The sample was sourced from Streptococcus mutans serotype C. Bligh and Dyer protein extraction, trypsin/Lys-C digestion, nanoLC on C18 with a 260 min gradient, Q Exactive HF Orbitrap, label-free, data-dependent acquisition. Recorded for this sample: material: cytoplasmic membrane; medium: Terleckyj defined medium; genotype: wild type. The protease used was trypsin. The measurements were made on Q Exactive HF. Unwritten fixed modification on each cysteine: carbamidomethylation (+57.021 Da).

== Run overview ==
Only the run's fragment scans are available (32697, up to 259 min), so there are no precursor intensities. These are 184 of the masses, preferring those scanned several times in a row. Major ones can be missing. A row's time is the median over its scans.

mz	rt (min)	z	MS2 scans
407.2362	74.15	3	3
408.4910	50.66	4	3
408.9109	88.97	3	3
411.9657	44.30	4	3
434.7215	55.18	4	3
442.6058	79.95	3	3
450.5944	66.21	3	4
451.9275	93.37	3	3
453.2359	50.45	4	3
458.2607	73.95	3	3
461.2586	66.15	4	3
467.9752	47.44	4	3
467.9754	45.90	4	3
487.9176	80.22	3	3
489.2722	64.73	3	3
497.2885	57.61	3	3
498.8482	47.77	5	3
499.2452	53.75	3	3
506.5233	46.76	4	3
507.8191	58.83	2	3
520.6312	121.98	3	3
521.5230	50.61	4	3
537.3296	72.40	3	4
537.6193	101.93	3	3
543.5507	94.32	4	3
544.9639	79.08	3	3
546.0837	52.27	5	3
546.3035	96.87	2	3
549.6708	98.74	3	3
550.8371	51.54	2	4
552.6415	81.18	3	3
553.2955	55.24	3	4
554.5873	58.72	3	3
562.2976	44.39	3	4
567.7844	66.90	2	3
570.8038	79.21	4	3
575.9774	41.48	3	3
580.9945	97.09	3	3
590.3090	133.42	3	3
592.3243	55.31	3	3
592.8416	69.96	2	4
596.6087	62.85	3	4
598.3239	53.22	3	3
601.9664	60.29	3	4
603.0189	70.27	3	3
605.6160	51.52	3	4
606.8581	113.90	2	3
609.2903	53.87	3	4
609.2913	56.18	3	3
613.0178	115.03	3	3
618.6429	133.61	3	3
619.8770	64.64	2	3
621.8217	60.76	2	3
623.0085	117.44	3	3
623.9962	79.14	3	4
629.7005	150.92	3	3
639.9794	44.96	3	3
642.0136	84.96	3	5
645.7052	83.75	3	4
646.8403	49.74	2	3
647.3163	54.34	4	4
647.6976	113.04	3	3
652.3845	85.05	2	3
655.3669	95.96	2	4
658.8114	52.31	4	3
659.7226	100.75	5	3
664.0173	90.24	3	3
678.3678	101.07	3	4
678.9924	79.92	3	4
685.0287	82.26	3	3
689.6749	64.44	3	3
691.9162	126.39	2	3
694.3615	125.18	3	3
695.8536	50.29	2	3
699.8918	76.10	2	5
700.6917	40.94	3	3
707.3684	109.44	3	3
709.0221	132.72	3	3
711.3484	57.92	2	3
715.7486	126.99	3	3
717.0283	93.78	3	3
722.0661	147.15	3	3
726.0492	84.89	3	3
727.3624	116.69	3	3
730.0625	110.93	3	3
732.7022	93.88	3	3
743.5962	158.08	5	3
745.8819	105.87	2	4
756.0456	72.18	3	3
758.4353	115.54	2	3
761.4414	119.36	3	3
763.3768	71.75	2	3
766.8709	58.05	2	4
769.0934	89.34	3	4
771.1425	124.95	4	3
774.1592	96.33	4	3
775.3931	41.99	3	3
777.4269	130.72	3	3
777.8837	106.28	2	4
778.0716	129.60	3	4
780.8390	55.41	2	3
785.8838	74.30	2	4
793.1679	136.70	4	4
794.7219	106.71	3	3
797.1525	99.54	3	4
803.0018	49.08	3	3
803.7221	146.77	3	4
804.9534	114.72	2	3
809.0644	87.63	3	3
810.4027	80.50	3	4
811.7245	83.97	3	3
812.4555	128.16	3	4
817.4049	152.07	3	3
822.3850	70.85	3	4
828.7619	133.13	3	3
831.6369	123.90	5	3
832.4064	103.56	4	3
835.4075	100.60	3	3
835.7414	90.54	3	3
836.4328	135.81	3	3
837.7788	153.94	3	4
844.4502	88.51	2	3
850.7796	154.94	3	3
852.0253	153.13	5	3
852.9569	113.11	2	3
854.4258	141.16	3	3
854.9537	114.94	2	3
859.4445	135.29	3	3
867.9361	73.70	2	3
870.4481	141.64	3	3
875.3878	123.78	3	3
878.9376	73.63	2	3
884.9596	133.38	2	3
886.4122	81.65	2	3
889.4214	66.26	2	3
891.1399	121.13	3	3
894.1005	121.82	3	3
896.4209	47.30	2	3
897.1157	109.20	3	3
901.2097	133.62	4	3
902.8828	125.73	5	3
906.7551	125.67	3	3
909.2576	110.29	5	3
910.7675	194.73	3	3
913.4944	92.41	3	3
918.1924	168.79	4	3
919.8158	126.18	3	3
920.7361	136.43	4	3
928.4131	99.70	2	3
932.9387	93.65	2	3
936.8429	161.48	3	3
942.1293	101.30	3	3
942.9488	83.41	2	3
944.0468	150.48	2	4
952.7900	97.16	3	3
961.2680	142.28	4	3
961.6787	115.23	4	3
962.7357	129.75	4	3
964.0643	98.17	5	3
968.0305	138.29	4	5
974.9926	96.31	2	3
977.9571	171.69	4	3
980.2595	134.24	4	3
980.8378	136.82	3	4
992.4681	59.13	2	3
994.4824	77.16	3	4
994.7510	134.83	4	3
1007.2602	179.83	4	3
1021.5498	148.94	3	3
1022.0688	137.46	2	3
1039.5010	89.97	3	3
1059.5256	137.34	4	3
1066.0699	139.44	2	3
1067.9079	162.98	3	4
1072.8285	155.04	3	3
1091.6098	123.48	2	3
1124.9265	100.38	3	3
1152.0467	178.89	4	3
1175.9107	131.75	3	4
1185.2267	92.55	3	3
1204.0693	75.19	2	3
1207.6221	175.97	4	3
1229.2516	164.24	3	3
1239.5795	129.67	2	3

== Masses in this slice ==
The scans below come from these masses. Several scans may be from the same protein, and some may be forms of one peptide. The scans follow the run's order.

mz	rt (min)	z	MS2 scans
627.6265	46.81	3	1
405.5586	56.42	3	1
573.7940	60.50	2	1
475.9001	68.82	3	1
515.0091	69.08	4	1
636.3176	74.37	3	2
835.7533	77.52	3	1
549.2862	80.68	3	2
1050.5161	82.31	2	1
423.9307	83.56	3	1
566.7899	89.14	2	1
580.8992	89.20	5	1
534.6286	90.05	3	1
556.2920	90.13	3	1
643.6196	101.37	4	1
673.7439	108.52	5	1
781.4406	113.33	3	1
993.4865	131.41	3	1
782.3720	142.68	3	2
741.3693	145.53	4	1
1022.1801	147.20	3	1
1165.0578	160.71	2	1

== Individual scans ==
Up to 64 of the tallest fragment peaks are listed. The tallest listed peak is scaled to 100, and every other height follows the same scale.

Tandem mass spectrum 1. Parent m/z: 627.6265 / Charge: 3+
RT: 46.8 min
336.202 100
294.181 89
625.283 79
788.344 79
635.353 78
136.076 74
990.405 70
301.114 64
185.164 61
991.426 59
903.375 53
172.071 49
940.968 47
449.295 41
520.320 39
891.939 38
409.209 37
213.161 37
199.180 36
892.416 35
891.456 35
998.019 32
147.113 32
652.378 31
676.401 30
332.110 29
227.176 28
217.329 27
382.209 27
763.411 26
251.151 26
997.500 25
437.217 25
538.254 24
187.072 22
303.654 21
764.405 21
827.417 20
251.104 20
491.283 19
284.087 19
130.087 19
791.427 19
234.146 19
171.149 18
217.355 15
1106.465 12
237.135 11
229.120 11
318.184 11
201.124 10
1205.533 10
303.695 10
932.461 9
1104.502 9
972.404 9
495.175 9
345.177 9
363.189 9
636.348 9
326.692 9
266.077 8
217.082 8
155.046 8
Ions assigned:
* 147.113 = y1
* 294.181 = y2
* 409.209 = y3
* 538.254 = y4
* 625.283 = y5
* 788.344 = y6
* 903.375 = y7
* 990.405 = y8
* 336.202 = b3
* 520.320 = b5
* 635.353 = b6
* 318.184 = b6²⁺
* 763.411 = b7
* 382.209 = b7²⁺
* 130.087 = y1-NH3
* 972.404 = y8-H2O
* 171.149 = a2
* 187.072 = AD internal
* 217.082 = SE internal
* 237.135 = VH internal
* 251.104 = YS internal
* 251.151 = HL internal
* 332.110 = SED internal
* 437.217 = HLAD internal
* 495.175 = DYSE internal
* 136.076 = imm Y
ID: VVHLADQQSDYSEDFK, firm

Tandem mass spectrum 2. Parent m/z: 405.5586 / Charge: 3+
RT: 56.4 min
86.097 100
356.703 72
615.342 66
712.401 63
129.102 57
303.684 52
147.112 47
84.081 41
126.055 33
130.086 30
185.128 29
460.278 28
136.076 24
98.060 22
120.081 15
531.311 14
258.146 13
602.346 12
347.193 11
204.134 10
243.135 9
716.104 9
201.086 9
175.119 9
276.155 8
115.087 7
Ions assigned:
* 147.112 = y1
* 276.155 = y2
* 347.193 = y3
* 460.278 = y4
* 531.311 = y5
* 602.346 = y6
* 243.135 = b2
* 129.102 = y1-H2O
* 130.086 = y1-NH3
* 258.146 = y2-H2O
* 84.081 = imm K-NH3
* 86.097 = imm L/I
ID: LEVEAAAALAEK, firm

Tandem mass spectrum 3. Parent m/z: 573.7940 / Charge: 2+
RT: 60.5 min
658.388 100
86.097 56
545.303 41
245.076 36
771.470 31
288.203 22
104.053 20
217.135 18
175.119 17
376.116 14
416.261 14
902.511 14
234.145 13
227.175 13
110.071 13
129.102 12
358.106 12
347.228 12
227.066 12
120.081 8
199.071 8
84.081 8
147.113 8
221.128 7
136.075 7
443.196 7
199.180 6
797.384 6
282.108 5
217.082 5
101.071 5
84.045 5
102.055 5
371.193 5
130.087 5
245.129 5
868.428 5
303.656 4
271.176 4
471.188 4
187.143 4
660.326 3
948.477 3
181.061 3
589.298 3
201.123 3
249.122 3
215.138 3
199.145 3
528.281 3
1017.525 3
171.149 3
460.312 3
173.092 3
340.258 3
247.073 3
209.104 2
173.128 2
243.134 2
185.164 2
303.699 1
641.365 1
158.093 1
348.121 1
Ions assigned:
* 175.119 = y1
* 288.203 = y2
* 416.261 = y3
* 545.303 = y4
* 658.388 = y5
* 771.470 = y6
* 902.511 = y7
* 245.076 = b2
* 376.116 = b3
* 158.093 = y1-NH3
* 271.176 = y2-NH3
* 528.281 = y4-NH3
* 641.365 = y5-NH3
* 227.066 = b2-H2O
* 358.106 = b3-H2O
* 471.188 = b4-H2O
* 102.055 = a1
* 217.082 = a2
* 348.121 = a3
* 199.180 = II-CO internal
* 215.138 = IE-CO internal
* 217.135 = MI-CO internal
* 227.175 = II internal
* 243.134 = IE internal
* 245.129 = MI internal
* 247.073 = DM internal
* 371.193 = IEQ internal
* 84.045 = imm E-H2O
* 86.097 = imm L/I
* 101.071 = imm Q
* 104.053 = imm M
ID: EDMIIEQIR, firm

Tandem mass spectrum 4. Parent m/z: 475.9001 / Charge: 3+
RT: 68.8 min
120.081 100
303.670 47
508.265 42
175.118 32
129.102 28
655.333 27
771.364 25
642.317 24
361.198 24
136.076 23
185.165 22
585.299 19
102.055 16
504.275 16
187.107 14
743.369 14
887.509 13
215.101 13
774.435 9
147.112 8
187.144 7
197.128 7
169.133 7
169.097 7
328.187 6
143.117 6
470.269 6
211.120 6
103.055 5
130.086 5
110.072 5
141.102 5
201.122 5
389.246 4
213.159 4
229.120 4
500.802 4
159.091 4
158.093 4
Ions assigned:
* 175.118 = y1
* 361.198 = y2
* 508.265 = y3
* 655.333 = y4
* 470.269 = b4
* 585.299 = b5
* 642.317 = b6
* 771.364 = b7
* 158.093 = y1-NH3
* 211.120 = b2-NH3
* 743.369 = a7
* 102.055 = imm E
* 120.081 = imm F
* 159.091 = imm W
ID: ARLEDGEFFWR, firm

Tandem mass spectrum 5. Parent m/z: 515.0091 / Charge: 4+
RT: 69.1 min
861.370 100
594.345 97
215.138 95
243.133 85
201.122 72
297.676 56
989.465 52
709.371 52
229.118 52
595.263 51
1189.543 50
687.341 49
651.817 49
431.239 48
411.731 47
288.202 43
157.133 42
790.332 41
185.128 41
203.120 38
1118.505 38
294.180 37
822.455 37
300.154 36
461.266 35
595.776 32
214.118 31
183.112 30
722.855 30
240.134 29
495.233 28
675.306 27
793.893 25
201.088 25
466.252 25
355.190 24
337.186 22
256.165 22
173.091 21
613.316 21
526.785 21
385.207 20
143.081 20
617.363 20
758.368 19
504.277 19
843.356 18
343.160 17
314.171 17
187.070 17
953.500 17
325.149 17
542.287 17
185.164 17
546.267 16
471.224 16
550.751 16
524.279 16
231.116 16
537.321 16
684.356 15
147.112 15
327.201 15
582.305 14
Relative to scan 2, the neutral mass is about 842.35 Da heavier. Shared peaks include that scan's b2 and y1. Moved by the same mass: that scan's y2 to 1118.505 (y9 here), y3 to 1189.543 (y10 here).
Ions assigned:
* 147.112 = y1
* 294.180 = y2
* 431.239 = y3
* 546.267 = y4
* 675.306 = y5
* 790.332 = y6
* 861.370 = y7
* 989.465 = y8
* 495.233 = y8²⁺
* 1118.505 = y9
* 1189.543 = y10
* 651.817 = y11²⁺
* 687.341 = y12²⁺
* 722.855 = y13²⁺
* 758.368 = y14²⁺
* 793.893 = y15²⁺
* 243.133 = b2
* 613.316 = b6
* 684.356 = b7
* 843.356 = y7-H2O
* 550.751 = y9-H2O²⁺
* 215.138 = a2
* 143.081 = AA internal
* 157.133 = AL-CO internal
* 173.091 = EA-CO internal
* 185.128 = AL internal
* 201.088 = EA internal
* 201.122 = EV-CO internal
* 214.118 = AAA internal
* 229.118 = EV internal
* 256.165 = AAL internal
* 314.171 = LAE internal
* 327.201 = AAAL internal
* 343.160 = EAAA internal
* 385.207 = ALAE internal
ID: LEVEAAAALAEKADEDHFK, firm
Probably mixed in: EGLMTTIHAYTGDQMVLDGPHRK (5+), giving b2 187.070, b3 300.154, y4 537.321, y5 594.345, y6 709.371, y7 822.455

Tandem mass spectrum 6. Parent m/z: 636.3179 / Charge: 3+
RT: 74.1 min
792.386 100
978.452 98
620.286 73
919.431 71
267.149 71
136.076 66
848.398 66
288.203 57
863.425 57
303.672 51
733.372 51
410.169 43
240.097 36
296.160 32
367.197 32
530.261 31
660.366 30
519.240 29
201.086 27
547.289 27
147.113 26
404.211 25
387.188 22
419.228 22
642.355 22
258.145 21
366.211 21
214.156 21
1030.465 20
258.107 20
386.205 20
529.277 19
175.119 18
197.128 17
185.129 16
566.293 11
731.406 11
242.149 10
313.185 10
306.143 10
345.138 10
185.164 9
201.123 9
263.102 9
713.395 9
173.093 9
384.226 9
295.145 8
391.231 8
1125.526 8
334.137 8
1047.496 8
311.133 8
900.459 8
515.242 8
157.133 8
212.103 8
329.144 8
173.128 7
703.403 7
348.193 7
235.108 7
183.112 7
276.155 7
Ions assigned:
* 147.113 = y1
* 276.155 = y2
* 404.211 = y3
* 519.240 = y4
* 620.286 = y5
* 733.372 = y6
* 848.398 = y7
* 919.431 = y8
* 1047.496 = y9
* 242.149 = b2
* 313.185 = b3
* 384.226 = b4
* 547.289 = b5
* 660.366 = b6
* 731.406 = b7
* 258.145 = y2-H2O
* 386.205 = y3-H2O
* 387.188 = y3-NH3
* 1030.465 = y9-NH3
* 515.242 = y9-H2O²⁺
* 296.160 = b3-NH3
* 366.211 = b4-H2O
* 529.277 = b5-H2O
* 530.261 = b5-NH3
* 642.355 = b6-H2O
* 713.395 = b7-H2O
* 214.156 = a2
* 157.133 = IA-CO internal
* 173.093 = AE-CO internal
* 185.129 = IA internal
* 201.086 = AE internal
* 235.108 = AY internal
* 240.097 = EQ-H2O internal
* 258.107 = EQ internal
* 306.143 = AAY internal
* 311.133 = AEQ-H2O internal
* 329.144 = AEQ internal
* 345.138 = TDQ internal
* 348.193 = AYL internal
* 419.228 = IAAY internal
* 136.076 = imm Y
ID: QIAAYLAEQADLTDQEK, firm

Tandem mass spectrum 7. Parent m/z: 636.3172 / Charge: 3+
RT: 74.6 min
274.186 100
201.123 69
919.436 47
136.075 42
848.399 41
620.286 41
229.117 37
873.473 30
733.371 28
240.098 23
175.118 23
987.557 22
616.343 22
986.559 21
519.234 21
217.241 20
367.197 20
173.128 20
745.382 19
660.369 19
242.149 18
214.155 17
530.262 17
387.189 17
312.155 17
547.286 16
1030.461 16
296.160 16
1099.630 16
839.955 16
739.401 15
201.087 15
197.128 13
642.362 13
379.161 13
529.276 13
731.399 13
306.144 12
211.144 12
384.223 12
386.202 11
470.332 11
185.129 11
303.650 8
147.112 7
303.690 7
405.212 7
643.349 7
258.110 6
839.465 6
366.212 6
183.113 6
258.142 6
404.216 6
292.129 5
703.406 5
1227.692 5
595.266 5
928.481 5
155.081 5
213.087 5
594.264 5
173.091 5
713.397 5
Same precursor as scan 6. The peaks in common include that scan's b6, y1, y3, y4, y5, y6, y7 and y8.
Ions assigned:
* 147.112 = y1
* 404.216 = y3
* 519.234 = y4
* 620.286 = y5
* 733.371 = y6
* 848.399 = y7
* 919.436 = y8
* 242.149 = b2
* 384.223 = b4
* 547.286 = b5
* 660.369 = b6
* 258.142 = y2-H2O
* 386.202 = y3-H2O
* 387.189 = y3-NH3
* 1030.461 = y9-NH3
* 296.160 = b3-NH3
* 366.212 = b4-H2O
* 529.276 = b5-H2O
* 530.262 = b5-NH3
* 642.362 = b6-H2O
* 643.349 = b6-NH3
* 713.397 = b7-H2O
* 214.155 = a2
* 173.091 = AE-CO internal
* 185.129 = IA internal
* 201.087 = AE internal
* 201.123 = DL-CO internal
* 229.117 = DL internal
* 240.098 = EQ-H2O internal
* 258.110 = EQ internal
* 306.144 = AAY internal
* 136.075 = imm Y
ID: QIAAYLAEQADLTDQEK, firm

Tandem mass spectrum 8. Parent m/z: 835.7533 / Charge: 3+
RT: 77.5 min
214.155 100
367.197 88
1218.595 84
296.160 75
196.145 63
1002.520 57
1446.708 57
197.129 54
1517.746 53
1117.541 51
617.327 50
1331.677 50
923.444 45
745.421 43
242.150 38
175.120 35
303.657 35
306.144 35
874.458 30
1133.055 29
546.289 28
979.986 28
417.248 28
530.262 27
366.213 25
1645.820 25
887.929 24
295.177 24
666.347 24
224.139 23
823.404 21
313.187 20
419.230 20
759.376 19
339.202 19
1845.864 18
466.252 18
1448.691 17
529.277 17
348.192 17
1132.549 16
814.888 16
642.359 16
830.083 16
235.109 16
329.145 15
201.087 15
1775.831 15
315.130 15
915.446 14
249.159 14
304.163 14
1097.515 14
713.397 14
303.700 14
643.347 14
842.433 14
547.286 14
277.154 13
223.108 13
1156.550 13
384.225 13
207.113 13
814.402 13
Relative to scan 6, this peptide measures about 598.31 Da heavier. The peaks in common include that scan's b2, b3, b4 and b5. Shifted by that mass: that scan's y1 to 745.421 (y6 here), y2 to 874.458 (y7 here), y3 to 1002.520 (y8 here), y4 to 1117.541 (y9 here), y5 to 1218.595 (y10 here).
Ions assigned:
* 175.120 = y1
* 304.163 = y2
* 417.248 = y3
* 546.289 = y4
* 617.327 = y5
* 745.421 = y6
* 874.458 = y7
* 1002.520 = y8
* 1117.541 = y9
* 1218.595 = y10
* 1331.677 = y11
* 666.347 = y11²⁺
* 1446.708 = y12
* 1517.746 = y13
* 759.376 = y13²⁺
* 1645.820 = y14
* 823.404 = y14²⁺
* 887.929 = y15²⁺
* 1845.864 = y16
* 923.444 = y16²⁺
* 979.986 = y17²⁺
* 1132.549 = y20²⁺
* 242.150 = b2
* 313.187 = b3
* 384.225 = b4
* 547.286 = b5
* 814.402 = y14-H2O²⁺
* 814.888 = y14-NH3²⁺
* 224.139 = b2-H2O
* 295.177 = b3-H2O
* 296.160 = b3-NH3
* 366.213 = b4-H2O
* 367.197 = b4-NH3
* 529.277 = b5-H2O
* 530.262 = b5-NH3
* 642.359 = b6-H2O
* 643.347 = b6-NH3
* 713.397 = b7-H2O
* 842.433 = b8-H2O
* 1156.550 = b11-H2O
* 214.155 = a2
* 830.083 = prec-NH3³⁺
* 201.087 = AE internal
* 207.113 = AY-CO internal
* 235.109 = AY internal
* 249.159 = YL-CO internal
* 277.154 = YL internal
* 306.144 = AAY internal
* 315.130 = QAD internal
* 329.145 = AEQ internal
* 348.192 = AYL internal
* 419.230 = IAAY internal
* 1133.055 = y20²⁺+i
ID: QIAAYLAEQADLTDQEKAEIER, firm

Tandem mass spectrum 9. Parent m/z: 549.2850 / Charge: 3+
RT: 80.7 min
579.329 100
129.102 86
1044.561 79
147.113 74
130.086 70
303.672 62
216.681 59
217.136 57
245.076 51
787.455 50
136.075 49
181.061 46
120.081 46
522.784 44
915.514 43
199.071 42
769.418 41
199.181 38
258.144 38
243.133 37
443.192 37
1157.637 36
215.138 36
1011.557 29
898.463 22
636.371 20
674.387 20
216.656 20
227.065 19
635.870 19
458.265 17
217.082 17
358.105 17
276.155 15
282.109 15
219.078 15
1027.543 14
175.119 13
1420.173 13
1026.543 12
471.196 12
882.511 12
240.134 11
Compared with scan 3, the neutral mass is about 499.26 Da heavier. Shared peaks include that scan's b2. Shifted by that mass: that scan's y1 to 674.387 (y5 here), y2 to 787.455 (y6 here), y3 to 915.514 (y7 here), y4 to 1044.561 (y8 here), y5 to 1157.637 (y9 here).
Ions assigned:
* 147.113 = y1
* 276.155 = y2
* 674.387 = y5
* 787.455 = y6
* 915.514 = y7
* 458.265 = y7²⁺
* 1044.561 = y8
* 522.784 = y8²⁺
* 1157.637 = y9
* 579.329 = y9²⁺
* 635.870 = y10²⁺
* 245.076 = b2
* 129.102 = y1-H2O
* 130.086 = y1-NH3
* 258.144 = y2-H2O
* 1026.543 = y8-H2O
* 1027.543 = y8-NH3
* 227.065 = b2-H2O
* 358.105 = b3-H2O
* 471.196 = b4-H2O
* 217.082 = a2
* 215.138 = IE-CO internal
* 243.133 = IE internal
* 636.371 = y10²⁺+i
ID: EDMIIEQIREIEK, firm

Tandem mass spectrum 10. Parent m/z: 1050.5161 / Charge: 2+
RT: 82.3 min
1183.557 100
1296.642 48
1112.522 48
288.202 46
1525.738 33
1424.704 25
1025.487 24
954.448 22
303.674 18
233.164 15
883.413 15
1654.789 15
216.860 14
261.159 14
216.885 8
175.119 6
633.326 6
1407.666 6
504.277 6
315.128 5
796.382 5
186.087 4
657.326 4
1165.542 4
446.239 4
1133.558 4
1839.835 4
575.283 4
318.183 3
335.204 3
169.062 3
Ions assigned:
* 175.119 = y1
* 288.202 = y2
* 504.277 = y4
* 796.382 = y6
* 883.413 = y7
* 954.448 = y8
* 1025.487 = y9
* 1112.522 = y10
* 1183.557 = y11
* 1296.642 = y12
* 1424.704 = y13
* 1525.738 = y14
* 1654.789 = y15
* 261.159 = b2
* 318.183 = b3
* 446.239 = b4
* 575.283 = b5
* 1165.542 = y11-H2O
* 1407.666 = y13-NH3
* 233.164 = a2
* 186.087 = GQ internal
* 315.128 = GQE internal
ID: FLGQETQIASAASYETDLR, firm

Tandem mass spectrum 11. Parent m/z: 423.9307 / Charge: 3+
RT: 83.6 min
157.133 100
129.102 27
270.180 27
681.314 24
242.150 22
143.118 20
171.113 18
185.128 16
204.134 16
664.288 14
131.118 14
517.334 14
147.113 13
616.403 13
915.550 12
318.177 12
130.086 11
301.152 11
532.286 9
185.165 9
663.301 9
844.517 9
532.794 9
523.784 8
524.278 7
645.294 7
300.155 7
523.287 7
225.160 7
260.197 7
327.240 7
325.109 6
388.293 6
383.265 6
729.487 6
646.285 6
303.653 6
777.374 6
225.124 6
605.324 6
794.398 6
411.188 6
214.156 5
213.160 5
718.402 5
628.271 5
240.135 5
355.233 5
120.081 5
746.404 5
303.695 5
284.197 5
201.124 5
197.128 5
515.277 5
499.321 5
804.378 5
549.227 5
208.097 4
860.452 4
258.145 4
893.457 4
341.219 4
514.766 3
Ions assigned:
* 147.113 = y1
* 260.197 = y2
* 388.293 = y3
* 517.334 = y4
* 616.403 = y5
* 729.487 = y6
* 844.517 = y7
* 915.550 = y8
* 242.150 = b2
* 355.233 = b3
* 129.102 = y1-H2O
* 130.086 = y1-NH3
* 499.321 = y4-H2O
* 225.124 = b2-NH3
* 523.287 = b5-H2O
* 214.156 = a2
* 327.240 = a3
* 300.155 = IAD internal
ID: LQIADLVEKLK, firm

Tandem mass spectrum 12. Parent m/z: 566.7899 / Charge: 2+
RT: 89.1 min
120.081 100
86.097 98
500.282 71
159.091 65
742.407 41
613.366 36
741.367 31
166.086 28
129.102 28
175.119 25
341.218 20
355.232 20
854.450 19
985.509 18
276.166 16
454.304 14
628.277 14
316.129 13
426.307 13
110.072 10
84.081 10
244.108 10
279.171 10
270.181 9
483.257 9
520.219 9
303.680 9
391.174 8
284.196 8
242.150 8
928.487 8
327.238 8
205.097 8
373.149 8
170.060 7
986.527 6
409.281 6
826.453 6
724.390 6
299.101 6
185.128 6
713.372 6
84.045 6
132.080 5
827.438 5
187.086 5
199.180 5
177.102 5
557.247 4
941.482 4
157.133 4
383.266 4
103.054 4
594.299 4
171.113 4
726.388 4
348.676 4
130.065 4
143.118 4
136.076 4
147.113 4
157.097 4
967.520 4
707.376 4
Ions assigned:
* 175.119 = y1
* 500.282 = y4
* 613.366 = y5
* 742.407 = y6
* 928.487 = y7
* 985.509 = y8
* 205.097 = b2
* 391.174 = b3
* 520.219 = b4
* 483.257 = y4-NH3
* 187.086 = b2-H2O
* 177.102 = a2
* 244.108 = GW internal
* 316.129 = WE internal
* 373.149 = GWE internal
* 84.045 = imm E-H2O
* 86.097 = imm L/I
* 120.081 = imm F
* 159.091 = imm W
ID: FGWEIPLDR, good

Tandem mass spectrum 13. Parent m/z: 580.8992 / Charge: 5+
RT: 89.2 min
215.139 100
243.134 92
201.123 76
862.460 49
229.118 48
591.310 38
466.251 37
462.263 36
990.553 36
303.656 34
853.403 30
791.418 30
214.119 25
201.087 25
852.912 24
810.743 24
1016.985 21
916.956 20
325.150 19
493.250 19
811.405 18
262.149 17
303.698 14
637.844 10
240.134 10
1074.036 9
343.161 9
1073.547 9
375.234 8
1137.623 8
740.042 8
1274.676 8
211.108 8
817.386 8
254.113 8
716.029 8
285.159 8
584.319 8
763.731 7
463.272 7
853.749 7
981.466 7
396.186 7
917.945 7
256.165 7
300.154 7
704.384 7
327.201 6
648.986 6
Relative to scan 5, the neutral mass is about 843.45 Da heavier. Recurring here: that scan's b2. Moved by the same mass, divided by the ion's charge: scan 5's y1 to 990.553 (y9 here), y2 to 1137.623 (y10 here), y3 to 1274.676 (y11 here), y8²⁺ to 916.956 (y16²⁺ here), y11²⁺ to 1073.547 (y19²⁺ here).
Ions assigned:
* 262.149 = y2
* 375.234 = y3
* 462.263 = y4
* 591.310 = y5
* 704.384 = y6
* 791.418 = y7
* 862.460 = y8
* 990.553 = y9
* 1137.623 = y10
* 1274.676 = y11
* 637.844 = y11²⁺
* 817.386 = y14²⁺
* 852.912 = y15²⁺
* 916.956 = y16²⁺
* 981.466 = y17²⁺
* 1016.985 = y18²⁺
* 1073.547 = y19²⁺
* 716.029 = y19³⁺
* 810.743 = y23³⁺
* 853.749 = y24³⁺
* 243.134 = b2
* 215.139 = a2
* 201.087 = EA internal
* 201.123 = SI internal
* 211.108 = EV-H2O internal
* 214.119 = AAA internal
* 229.118 = EV internal
* 256.165 = AAL internal
* 300.154 = VEA internal
* 327.201 = AAAL internal
* 343.161 = EAAA internal
ID: LEVEAAAALAEKADEDHFKASIESLSR, firm

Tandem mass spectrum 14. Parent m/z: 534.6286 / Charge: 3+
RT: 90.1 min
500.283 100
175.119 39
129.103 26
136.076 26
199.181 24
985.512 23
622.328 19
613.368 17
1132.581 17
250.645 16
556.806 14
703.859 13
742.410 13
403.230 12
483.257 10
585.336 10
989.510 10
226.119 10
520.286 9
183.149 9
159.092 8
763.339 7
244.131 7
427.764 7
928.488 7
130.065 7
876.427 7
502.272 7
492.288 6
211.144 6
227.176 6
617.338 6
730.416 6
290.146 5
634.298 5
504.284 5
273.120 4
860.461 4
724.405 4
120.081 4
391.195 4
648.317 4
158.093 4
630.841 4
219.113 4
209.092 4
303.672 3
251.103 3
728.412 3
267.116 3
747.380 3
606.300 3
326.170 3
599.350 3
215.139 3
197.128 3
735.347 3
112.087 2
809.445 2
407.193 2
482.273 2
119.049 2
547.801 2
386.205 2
Against scan 12, the neutral mass is about 469.30 Da heavier. The peaks in common include that scan's y1, y4, y5, y6, y7 and y8. Shifted by that mass: scan 12's b3 to 860.461 (b7 here), b4 to 989.510 (b8 here).
Ions assigned:
* 175.119 = y1
* 290.146 = y2
* 403.230 = y3
* 500.283 = y4
* 250.645 = y4²⁺
* 613.368 = y5
* 742.410 = y6
* 928.488 = y7
* 985.512 = y8
* 1132.581 = y9
* 630.841 = y10²⁺
* 227.176 = b2
* 860.461 = b7
* 989.510 = b8
* 158.093 = y1-NH3
* 273.120 = y2-NH3
* 386.205 = y3-NH3
* 482.273 = y4-H2O
* 483.257 = y4-NH3
* 724.405 = y6-H2O
* 622.328 = y10-NH3²⁺
* 599.350 = b5-H2O
* 199.181 = a2
* 183.149 = IP-CO internal
* 211.144 = IP internal
* 244.131 = DK internal
* 326.170 = PLD internal
* 391.195 = DKF internal
* 504.284 = LDKF internal
* 112.087 = imm R-NH3
* 120.081 = imm F
* 159.092 = imm W
ID: ILDKFGWEIPLDR, firm

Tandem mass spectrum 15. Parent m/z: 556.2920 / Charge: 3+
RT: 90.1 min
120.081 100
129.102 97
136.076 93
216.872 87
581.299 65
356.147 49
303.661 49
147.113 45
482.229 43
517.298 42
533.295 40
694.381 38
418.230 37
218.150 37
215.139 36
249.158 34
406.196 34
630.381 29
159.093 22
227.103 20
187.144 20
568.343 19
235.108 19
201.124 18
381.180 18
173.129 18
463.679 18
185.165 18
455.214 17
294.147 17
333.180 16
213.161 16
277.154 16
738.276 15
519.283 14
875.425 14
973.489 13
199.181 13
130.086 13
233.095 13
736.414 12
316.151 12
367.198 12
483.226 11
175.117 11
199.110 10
Ions assigned:
* 147.113 = y1
* 294.147 = y2
* 381.180 = y3
* 482.229 = y4
* 581.299 = y5
* 694.381 = y6
* 277.154 = b2
* 406.196 = b3
* 519.283 = b4
* 973.489 = b8
* 129.102 = y1-H2O
* 130.086 = y1-NH3
* 418.230 = y4-CH4SO
* 517.298 = y5-CH4SO
* 630.381 = y6-CH4SO
* 249.158 = a2
* 356.147 = PEE internal
* 455.214 = PEEV internal
* 136.076 = imm Y
ID: YLELPEEVLVTSM[+15.9949]K, firm

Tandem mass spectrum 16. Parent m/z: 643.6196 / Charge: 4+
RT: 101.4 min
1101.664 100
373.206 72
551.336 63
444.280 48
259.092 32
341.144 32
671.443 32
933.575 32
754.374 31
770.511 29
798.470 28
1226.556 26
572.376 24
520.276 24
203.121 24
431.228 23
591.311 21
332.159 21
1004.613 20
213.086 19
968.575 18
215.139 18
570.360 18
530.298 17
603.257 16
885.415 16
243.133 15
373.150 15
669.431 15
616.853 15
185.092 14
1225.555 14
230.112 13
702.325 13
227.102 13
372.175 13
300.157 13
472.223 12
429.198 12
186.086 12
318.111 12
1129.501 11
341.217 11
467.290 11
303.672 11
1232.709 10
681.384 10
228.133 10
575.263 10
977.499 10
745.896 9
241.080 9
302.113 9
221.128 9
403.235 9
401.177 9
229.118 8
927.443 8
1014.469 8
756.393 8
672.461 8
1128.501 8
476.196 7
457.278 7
Ions assigned:
* 444.280 = y4
* 572.376 = y5
* 671.443 = y6
* 770.511 = y7
* 933.575 = y8
* 467.290 = y8²⁺
* 1004.613 = y9
* 1101.664 = y10
* 551.336 = y10²⁺
* 1232.709 = y11
* 616.853 = y11²⁺
* 681.384 = y12²⁺
* 745.896 = y13²⁺
* 457.278 = b4
* 570.360 = b5
* 669.431 = b6
* 798.470 = b7
* 968.575 = b9
* 185.092 = PS internal
* 215.139 = EL-CO internal
* 228.133 = NL internal
* 229.118 = VE internal
* 241.080 = EE-H2O internal
* 243.133 = EL internal
* 259.092 = EE internal
* 300.157 = ELG internal
* 332.159 = PAY internal
* 341.217 = NLL internal
* 372.175 = LEE internal
* 429.198 = GLEE internal
* 431.228 = PAYV internal
* 530.298 = PAYVV internal
ID: TKNLLVELGLEEMPAYVVKPSIK, firm
Probably mixed in: VMADWVPDQMYAFPEK (3+), giving y3 373.206, y4 520.276, y5 591.311, b5 603.257, b6 702.325, y6 754.374, y7 885.415, y9 1128.501, y10 1225.555

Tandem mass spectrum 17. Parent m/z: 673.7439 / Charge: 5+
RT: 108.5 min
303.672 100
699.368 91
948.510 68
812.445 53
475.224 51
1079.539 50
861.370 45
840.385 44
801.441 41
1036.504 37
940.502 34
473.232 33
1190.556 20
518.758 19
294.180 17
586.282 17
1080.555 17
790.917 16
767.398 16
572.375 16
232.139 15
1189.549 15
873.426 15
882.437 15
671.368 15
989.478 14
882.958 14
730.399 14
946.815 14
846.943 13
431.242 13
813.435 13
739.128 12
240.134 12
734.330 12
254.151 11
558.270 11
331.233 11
Relative to scan 5, this peptide measures about 1307.68 Da heavier. Recurring here: that scan's y2, y3, y7, y8 and y10.
Ions assigned:
* 294.180 = y2
* 431.242 = y3
* 861.370 = y7
* 989.478 = y8
* 1189.549 = y10
* 940.502 = b27³⁺
* 586.282 = y10-H2O²⁺
* 767.398 = b14-NH3²⁺
* 1190.556 = y10+i
ID: EAVLDSSTHIVRLEVEAAAALAEKADEDHFK, tentative

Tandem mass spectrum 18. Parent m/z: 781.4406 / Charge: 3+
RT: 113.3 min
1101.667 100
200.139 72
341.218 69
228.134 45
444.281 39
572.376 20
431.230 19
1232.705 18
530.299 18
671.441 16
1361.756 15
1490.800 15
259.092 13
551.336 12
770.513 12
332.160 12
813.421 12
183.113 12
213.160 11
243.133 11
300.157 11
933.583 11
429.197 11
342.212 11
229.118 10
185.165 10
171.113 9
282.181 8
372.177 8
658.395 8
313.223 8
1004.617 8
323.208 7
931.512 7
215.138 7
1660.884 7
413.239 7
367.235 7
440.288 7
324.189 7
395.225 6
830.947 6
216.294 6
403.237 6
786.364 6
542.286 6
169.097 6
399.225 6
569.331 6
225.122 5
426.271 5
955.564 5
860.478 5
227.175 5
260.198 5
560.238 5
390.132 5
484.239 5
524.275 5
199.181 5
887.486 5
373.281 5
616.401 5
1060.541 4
Compared with scan 16, the neutral mass is about 229.15 Da lighter. Recurring here: scan 16's y5, y6, y7, y8, y9, y10, y10²⁺ and y11. Moved by the same mass: scan 16's b4 to 228.134 (b2 here), b5 to 341.218 (b3 here), b6 to 440.288 (b4 here), b7 to 569.331 (b5 here).
Ions assigned:
* 260.198 = y2
* 444.281 = y4
* 572.376 = y5
* 671.441 = y6
* 770.513 = y7
* 933.583 = y8
* 1004.617 = y9
* 1101.667 = y10
* 551.336 = y10²⁺
* 1232.705 = y11
* 1361.756 = y12
* 1490.800 = y13
* 1660.884 = y15
* 830.947 = y15²⁺
* 887.486 = y16²⁺
* 228.134 = b2
* 341.218 = b3
* 440.288 = b4
* 569.331 = b5
* 426.271 = y4-H2O
* 323.208 = b3-H2O
* 324.189 = b3-NH3
* 200.139 = a2
* 313.223 = a3
* 169.097 = PA internal
* 171.113 = LG internal
* 185.165 = LV-CO internal
* 199.181 = LL-CO internal
* 213.160 = LV internal
* 215.138 = EL-CO internal
* 225.122 = EL-H2O internal
* 227.175 = LL internal
* 229.118 = VE internal
* 243.133 = EL internal
* 259.092 = EE internal
* 300.157 = ELG internal
* 332.160 = PAY internal
* 372.177 = LEE internal
* 390.132 = EEM internal
* 399.225 = VELG internal
* 413.239 = ELGL internal
* 429.197 = GLEE internal
* 431.230 = PAYV internal
* 530.299 = PAYVV internal
* 658.395 = PAYVVK internal
ID: NLLVELGLEEMPAYVVKPSIK, firm

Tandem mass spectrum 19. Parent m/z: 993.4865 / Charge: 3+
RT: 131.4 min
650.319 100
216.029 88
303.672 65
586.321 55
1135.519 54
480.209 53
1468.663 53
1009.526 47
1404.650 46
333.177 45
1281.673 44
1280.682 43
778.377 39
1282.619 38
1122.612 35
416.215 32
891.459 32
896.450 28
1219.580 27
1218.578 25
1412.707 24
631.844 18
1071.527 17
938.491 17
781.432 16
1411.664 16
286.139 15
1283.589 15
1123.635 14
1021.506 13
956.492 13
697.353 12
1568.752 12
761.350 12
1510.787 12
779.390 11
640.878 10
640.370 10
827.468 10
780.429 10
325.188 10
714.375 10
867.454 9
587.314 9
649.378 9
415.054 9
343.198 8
Ions assigned:
* 333.177 = y3
* 480.209 = y4
* 650.319 = y6
* 778.377 = y7
* 891.459 = y8
* 1135.519 = y10
* 1282.619 = y11
* 1411.664 = y12
* 1468.663 = y13
* 343.198 = b4
* 781.432 = b7
* 896.450 = b8
* 1009.526 = b9
* 1122.612 = b10
* 1280.682 = b12
* 1510.787 = b14
* 416.215 = y4-CH4SO
* 586.321 = y6-CH4SO
* 714.375 = y7-CH4SO
* 761.350 = y7-NH3
* 1071.527 = y10-CH4SO
* 325.188 = b4-H2O
* 631.844 = b12-H2O²⁺
* 697.353 = b13-H2O²⁺
* 286.139 = VGE internal
ID: AASIYKFDLLTGMVGEFDELQGIM[+15.9949]GEK, firm

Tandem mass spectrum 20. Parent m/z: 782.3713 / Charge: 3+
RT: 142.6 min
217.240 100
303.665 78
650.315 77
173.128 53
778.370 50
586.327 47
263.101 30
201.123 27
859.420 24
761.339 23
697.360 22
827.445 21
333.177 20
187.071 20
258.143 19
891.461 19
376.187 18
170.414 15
Compared with scan 19, the neutral mass is about 633.35 Da lighter. Recurring here: that scan's y3, y6 and y8. Moved by the same mass: scan 19's b8 to 263.101 (b2 here), b9 to 376.187 (b3 here).
Ions assigned:
* 333.177 = y3
* 650.315 = y6
* 891.461 = y8
* 263.101 = b2
* 376.187 = b3
* 778.370 = b7
* 258.143 = y2-H2O
* 761.339 = y7-NH3
ID: FDLLTGMVGEFDELQGIM[+15.9949]GEK, good

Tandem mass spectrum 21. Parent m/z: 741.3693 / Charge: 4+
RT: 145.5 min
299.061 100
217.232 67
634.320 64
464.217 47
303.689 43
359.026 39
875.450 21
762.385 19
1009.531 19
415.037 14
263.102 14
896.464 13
Against scan 19, this peptide measures about 15.99 Da lighter. Recurring here: that scan's b8 and b9. Shifted by that mass: scan 19's y4 to 464.217, y6 to 634.320, y7 to 762.385, y8 to 875.450.
Ions assigned:
* 464.217 = y4
* 634.320 = y6
* 762.385 = y7
* 875.450 = y8
* 896.464 = b8
* 1009.531 = b9
ID: AASIYKFDLLTGMVGEFDELQGIMGEK, tentative

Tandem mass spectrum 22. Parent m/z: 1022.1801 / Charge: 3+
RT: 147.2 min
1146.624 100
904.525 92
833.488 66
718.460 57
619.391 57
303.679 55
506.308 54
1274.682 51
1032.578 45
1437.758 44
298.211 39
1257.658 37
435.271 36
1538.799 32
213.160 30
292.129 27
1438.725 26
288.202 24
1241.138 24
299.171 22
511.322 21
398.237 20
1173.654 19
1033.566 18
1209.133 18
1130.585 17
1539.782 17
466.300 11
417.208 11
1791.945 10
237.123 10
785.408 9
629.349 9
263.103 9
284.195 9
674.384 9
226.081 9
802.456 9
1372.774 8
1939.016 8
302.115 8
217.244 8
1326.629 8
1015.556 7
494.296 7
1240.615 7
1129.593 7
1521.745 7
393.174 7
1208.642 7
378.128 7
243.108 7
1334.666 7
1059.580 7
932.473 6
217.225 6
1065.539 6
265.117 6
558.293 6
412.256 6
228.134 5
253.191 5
Ions assigned:
* 288.202 = y2
* 435.271 = y3
* 506.308 = y4
* 619.391 = y5
* 718.460 = y6
* 833.488 = y7
* 904.525 = y8
* 1032.578 = y9
* 1146.624 = y10
* 1274.682 = y11
* 1437.758 = y12
* 1538.799 = y13
* 213.160 = b2
* 284.195 = b3
* 398.237 = b4
* 511.322 = b5
* 674.384 = b6
* 802.456 = b7
* 1326.629 = b11
* 1015.556 = y9-NH3
* 1129.593 = y10-NH3
* 1257.658 = y11-NH3
* 1521.745 = y13-NH3
* 494.296 = b5-NH3
* 785.408 = b7-NH3
* 932.473 = b8-NH3
* 228.134 = NL internal
* 237.123 = TY-CO internal
* 243.108 = QN internal
* 263.103 = FD internal
* 265.117 = TY internal
* 292.129 = YQ internal
* 299.171 = ANL internal
* 378.128 = DFD internal
* 393.174 = TYQ internal
ID: LVANLYQFDFDSLTYQNQADVLAFIR, good

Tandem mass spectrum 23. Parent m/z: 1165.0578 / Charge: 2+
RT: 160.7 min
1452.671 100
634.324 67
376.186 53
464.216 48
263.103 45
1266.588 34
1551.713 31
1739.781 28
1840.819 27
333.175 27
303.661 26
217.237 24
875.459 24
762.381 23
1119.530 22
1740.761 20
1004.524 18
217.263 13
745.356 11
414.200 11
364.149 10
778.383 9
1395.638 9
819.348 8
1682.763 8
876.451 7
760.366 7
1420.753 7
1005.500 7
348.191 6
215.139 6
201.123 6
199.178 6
Against scan 20, this peptide measures about 15.99 Da lighter. Shared peaks include that scan's b2, b3, b7 and y3. Moved by the same mass: scan 20's y6 to 634.324, y8 to 875.459.
Ions assigned:
* 333.175 = y3
* 464.216 = y4
* 634.324 = y6
* 762.381 = y7
* 875.459 = y8
* 1004.524 = y9
* 1119.530 = y10
* 1266.588 = y11
* 1395.638 = y12
* 1452.671 = y13
* 1551.713 = y14
* 1682.763 = y15
* 1739.781 = y16
* 1840.819 = y17
* 263.103 = b2
* 376.186 = b3
* 778.383 = b7
* 745.356 = y7-NH3
* 760.366 = b7-H2O
* 348.191 = a3
* 215.139 = LT internal
ID: FDLLTGMVGEFDELQGIMGEK, firm

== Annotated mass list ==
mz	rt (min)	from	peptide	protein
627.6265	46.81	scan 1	VVHLADQQSDYSEDFK	glyS
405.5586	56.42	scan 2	LEVEAAAALAEK	glyS
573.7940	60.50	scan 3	EDMIIEQIR	glyS
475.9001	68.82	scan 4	ARLEDGEFFWR	glyS
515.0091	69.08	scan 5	LEVEAAAALAEKADEDHFK	glyS
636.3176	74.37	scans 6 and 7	QIAAYLAEQADLTDQEK	glyS
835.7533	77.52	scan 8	QIAAYLAEQADLTDQEKAEIER	glyS
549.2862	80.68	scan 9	EDMIIEQIREIEK	glyS
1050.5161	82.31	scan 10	FLGQETQIASAASYETDLR	glyS
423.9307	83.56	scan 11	LQIADLVEKLK	glyS
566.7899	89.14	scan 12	FGWEIPLDR	glyS
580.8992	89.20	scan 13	LEVEAAAALAEKADEDHFKASIESLSR	glyS
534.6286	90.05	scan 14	ILDKFGWEIPLDR	glyS
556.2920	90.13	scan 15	YLELPEEVLVTSM[+15.9949]K	glyS
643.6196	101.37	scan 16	TKNLLVELGLEEMPAYVVKPSIK	glyS
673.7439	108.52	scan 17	EAVLDSSTHIVRLEVEAAAALAEKADEDHFK (uncertain)	glyS, if the peptide is right
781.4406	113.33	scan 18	NLLVELGLEEMPAYVVKPSIK	glyS
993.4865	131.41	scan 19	AASIYKFDLLTGMVGEFDELQGIM[+15.9949]GEK	glyS
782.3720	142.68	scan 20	FDLLTGMVGEFDELQGIM[+15.9949]GEK	glyS
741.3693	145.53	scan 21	AASIYKFDLLTGMVGEFDELQGIMGEK (uncertain)	glyS, if the peptide is right
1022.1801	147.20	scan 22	LVANLYQFDFDSLTYQNQADVLAFIR	glyS
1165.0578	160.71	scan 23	FDLLTGMVGEFDELQGIMGEK	glyS

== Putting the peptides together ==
- Scans 1, 2, 3, 4, 5, 6, 7, 8, 9, 10, 11, 12, 13, 14, 15, 16, 18, 19, 20, 22 and 23: 19 peptides of Glycine--tRNA ligase beta subunit (glyS, Q8CWY5). These scans cover residues 2-24, 57-72, 189-207, 219-231, 265-278, 321-331, 336-346, 366-414, 489-527 and 556-582 of its 679 residues. Scans 17 and 21 may belong here too.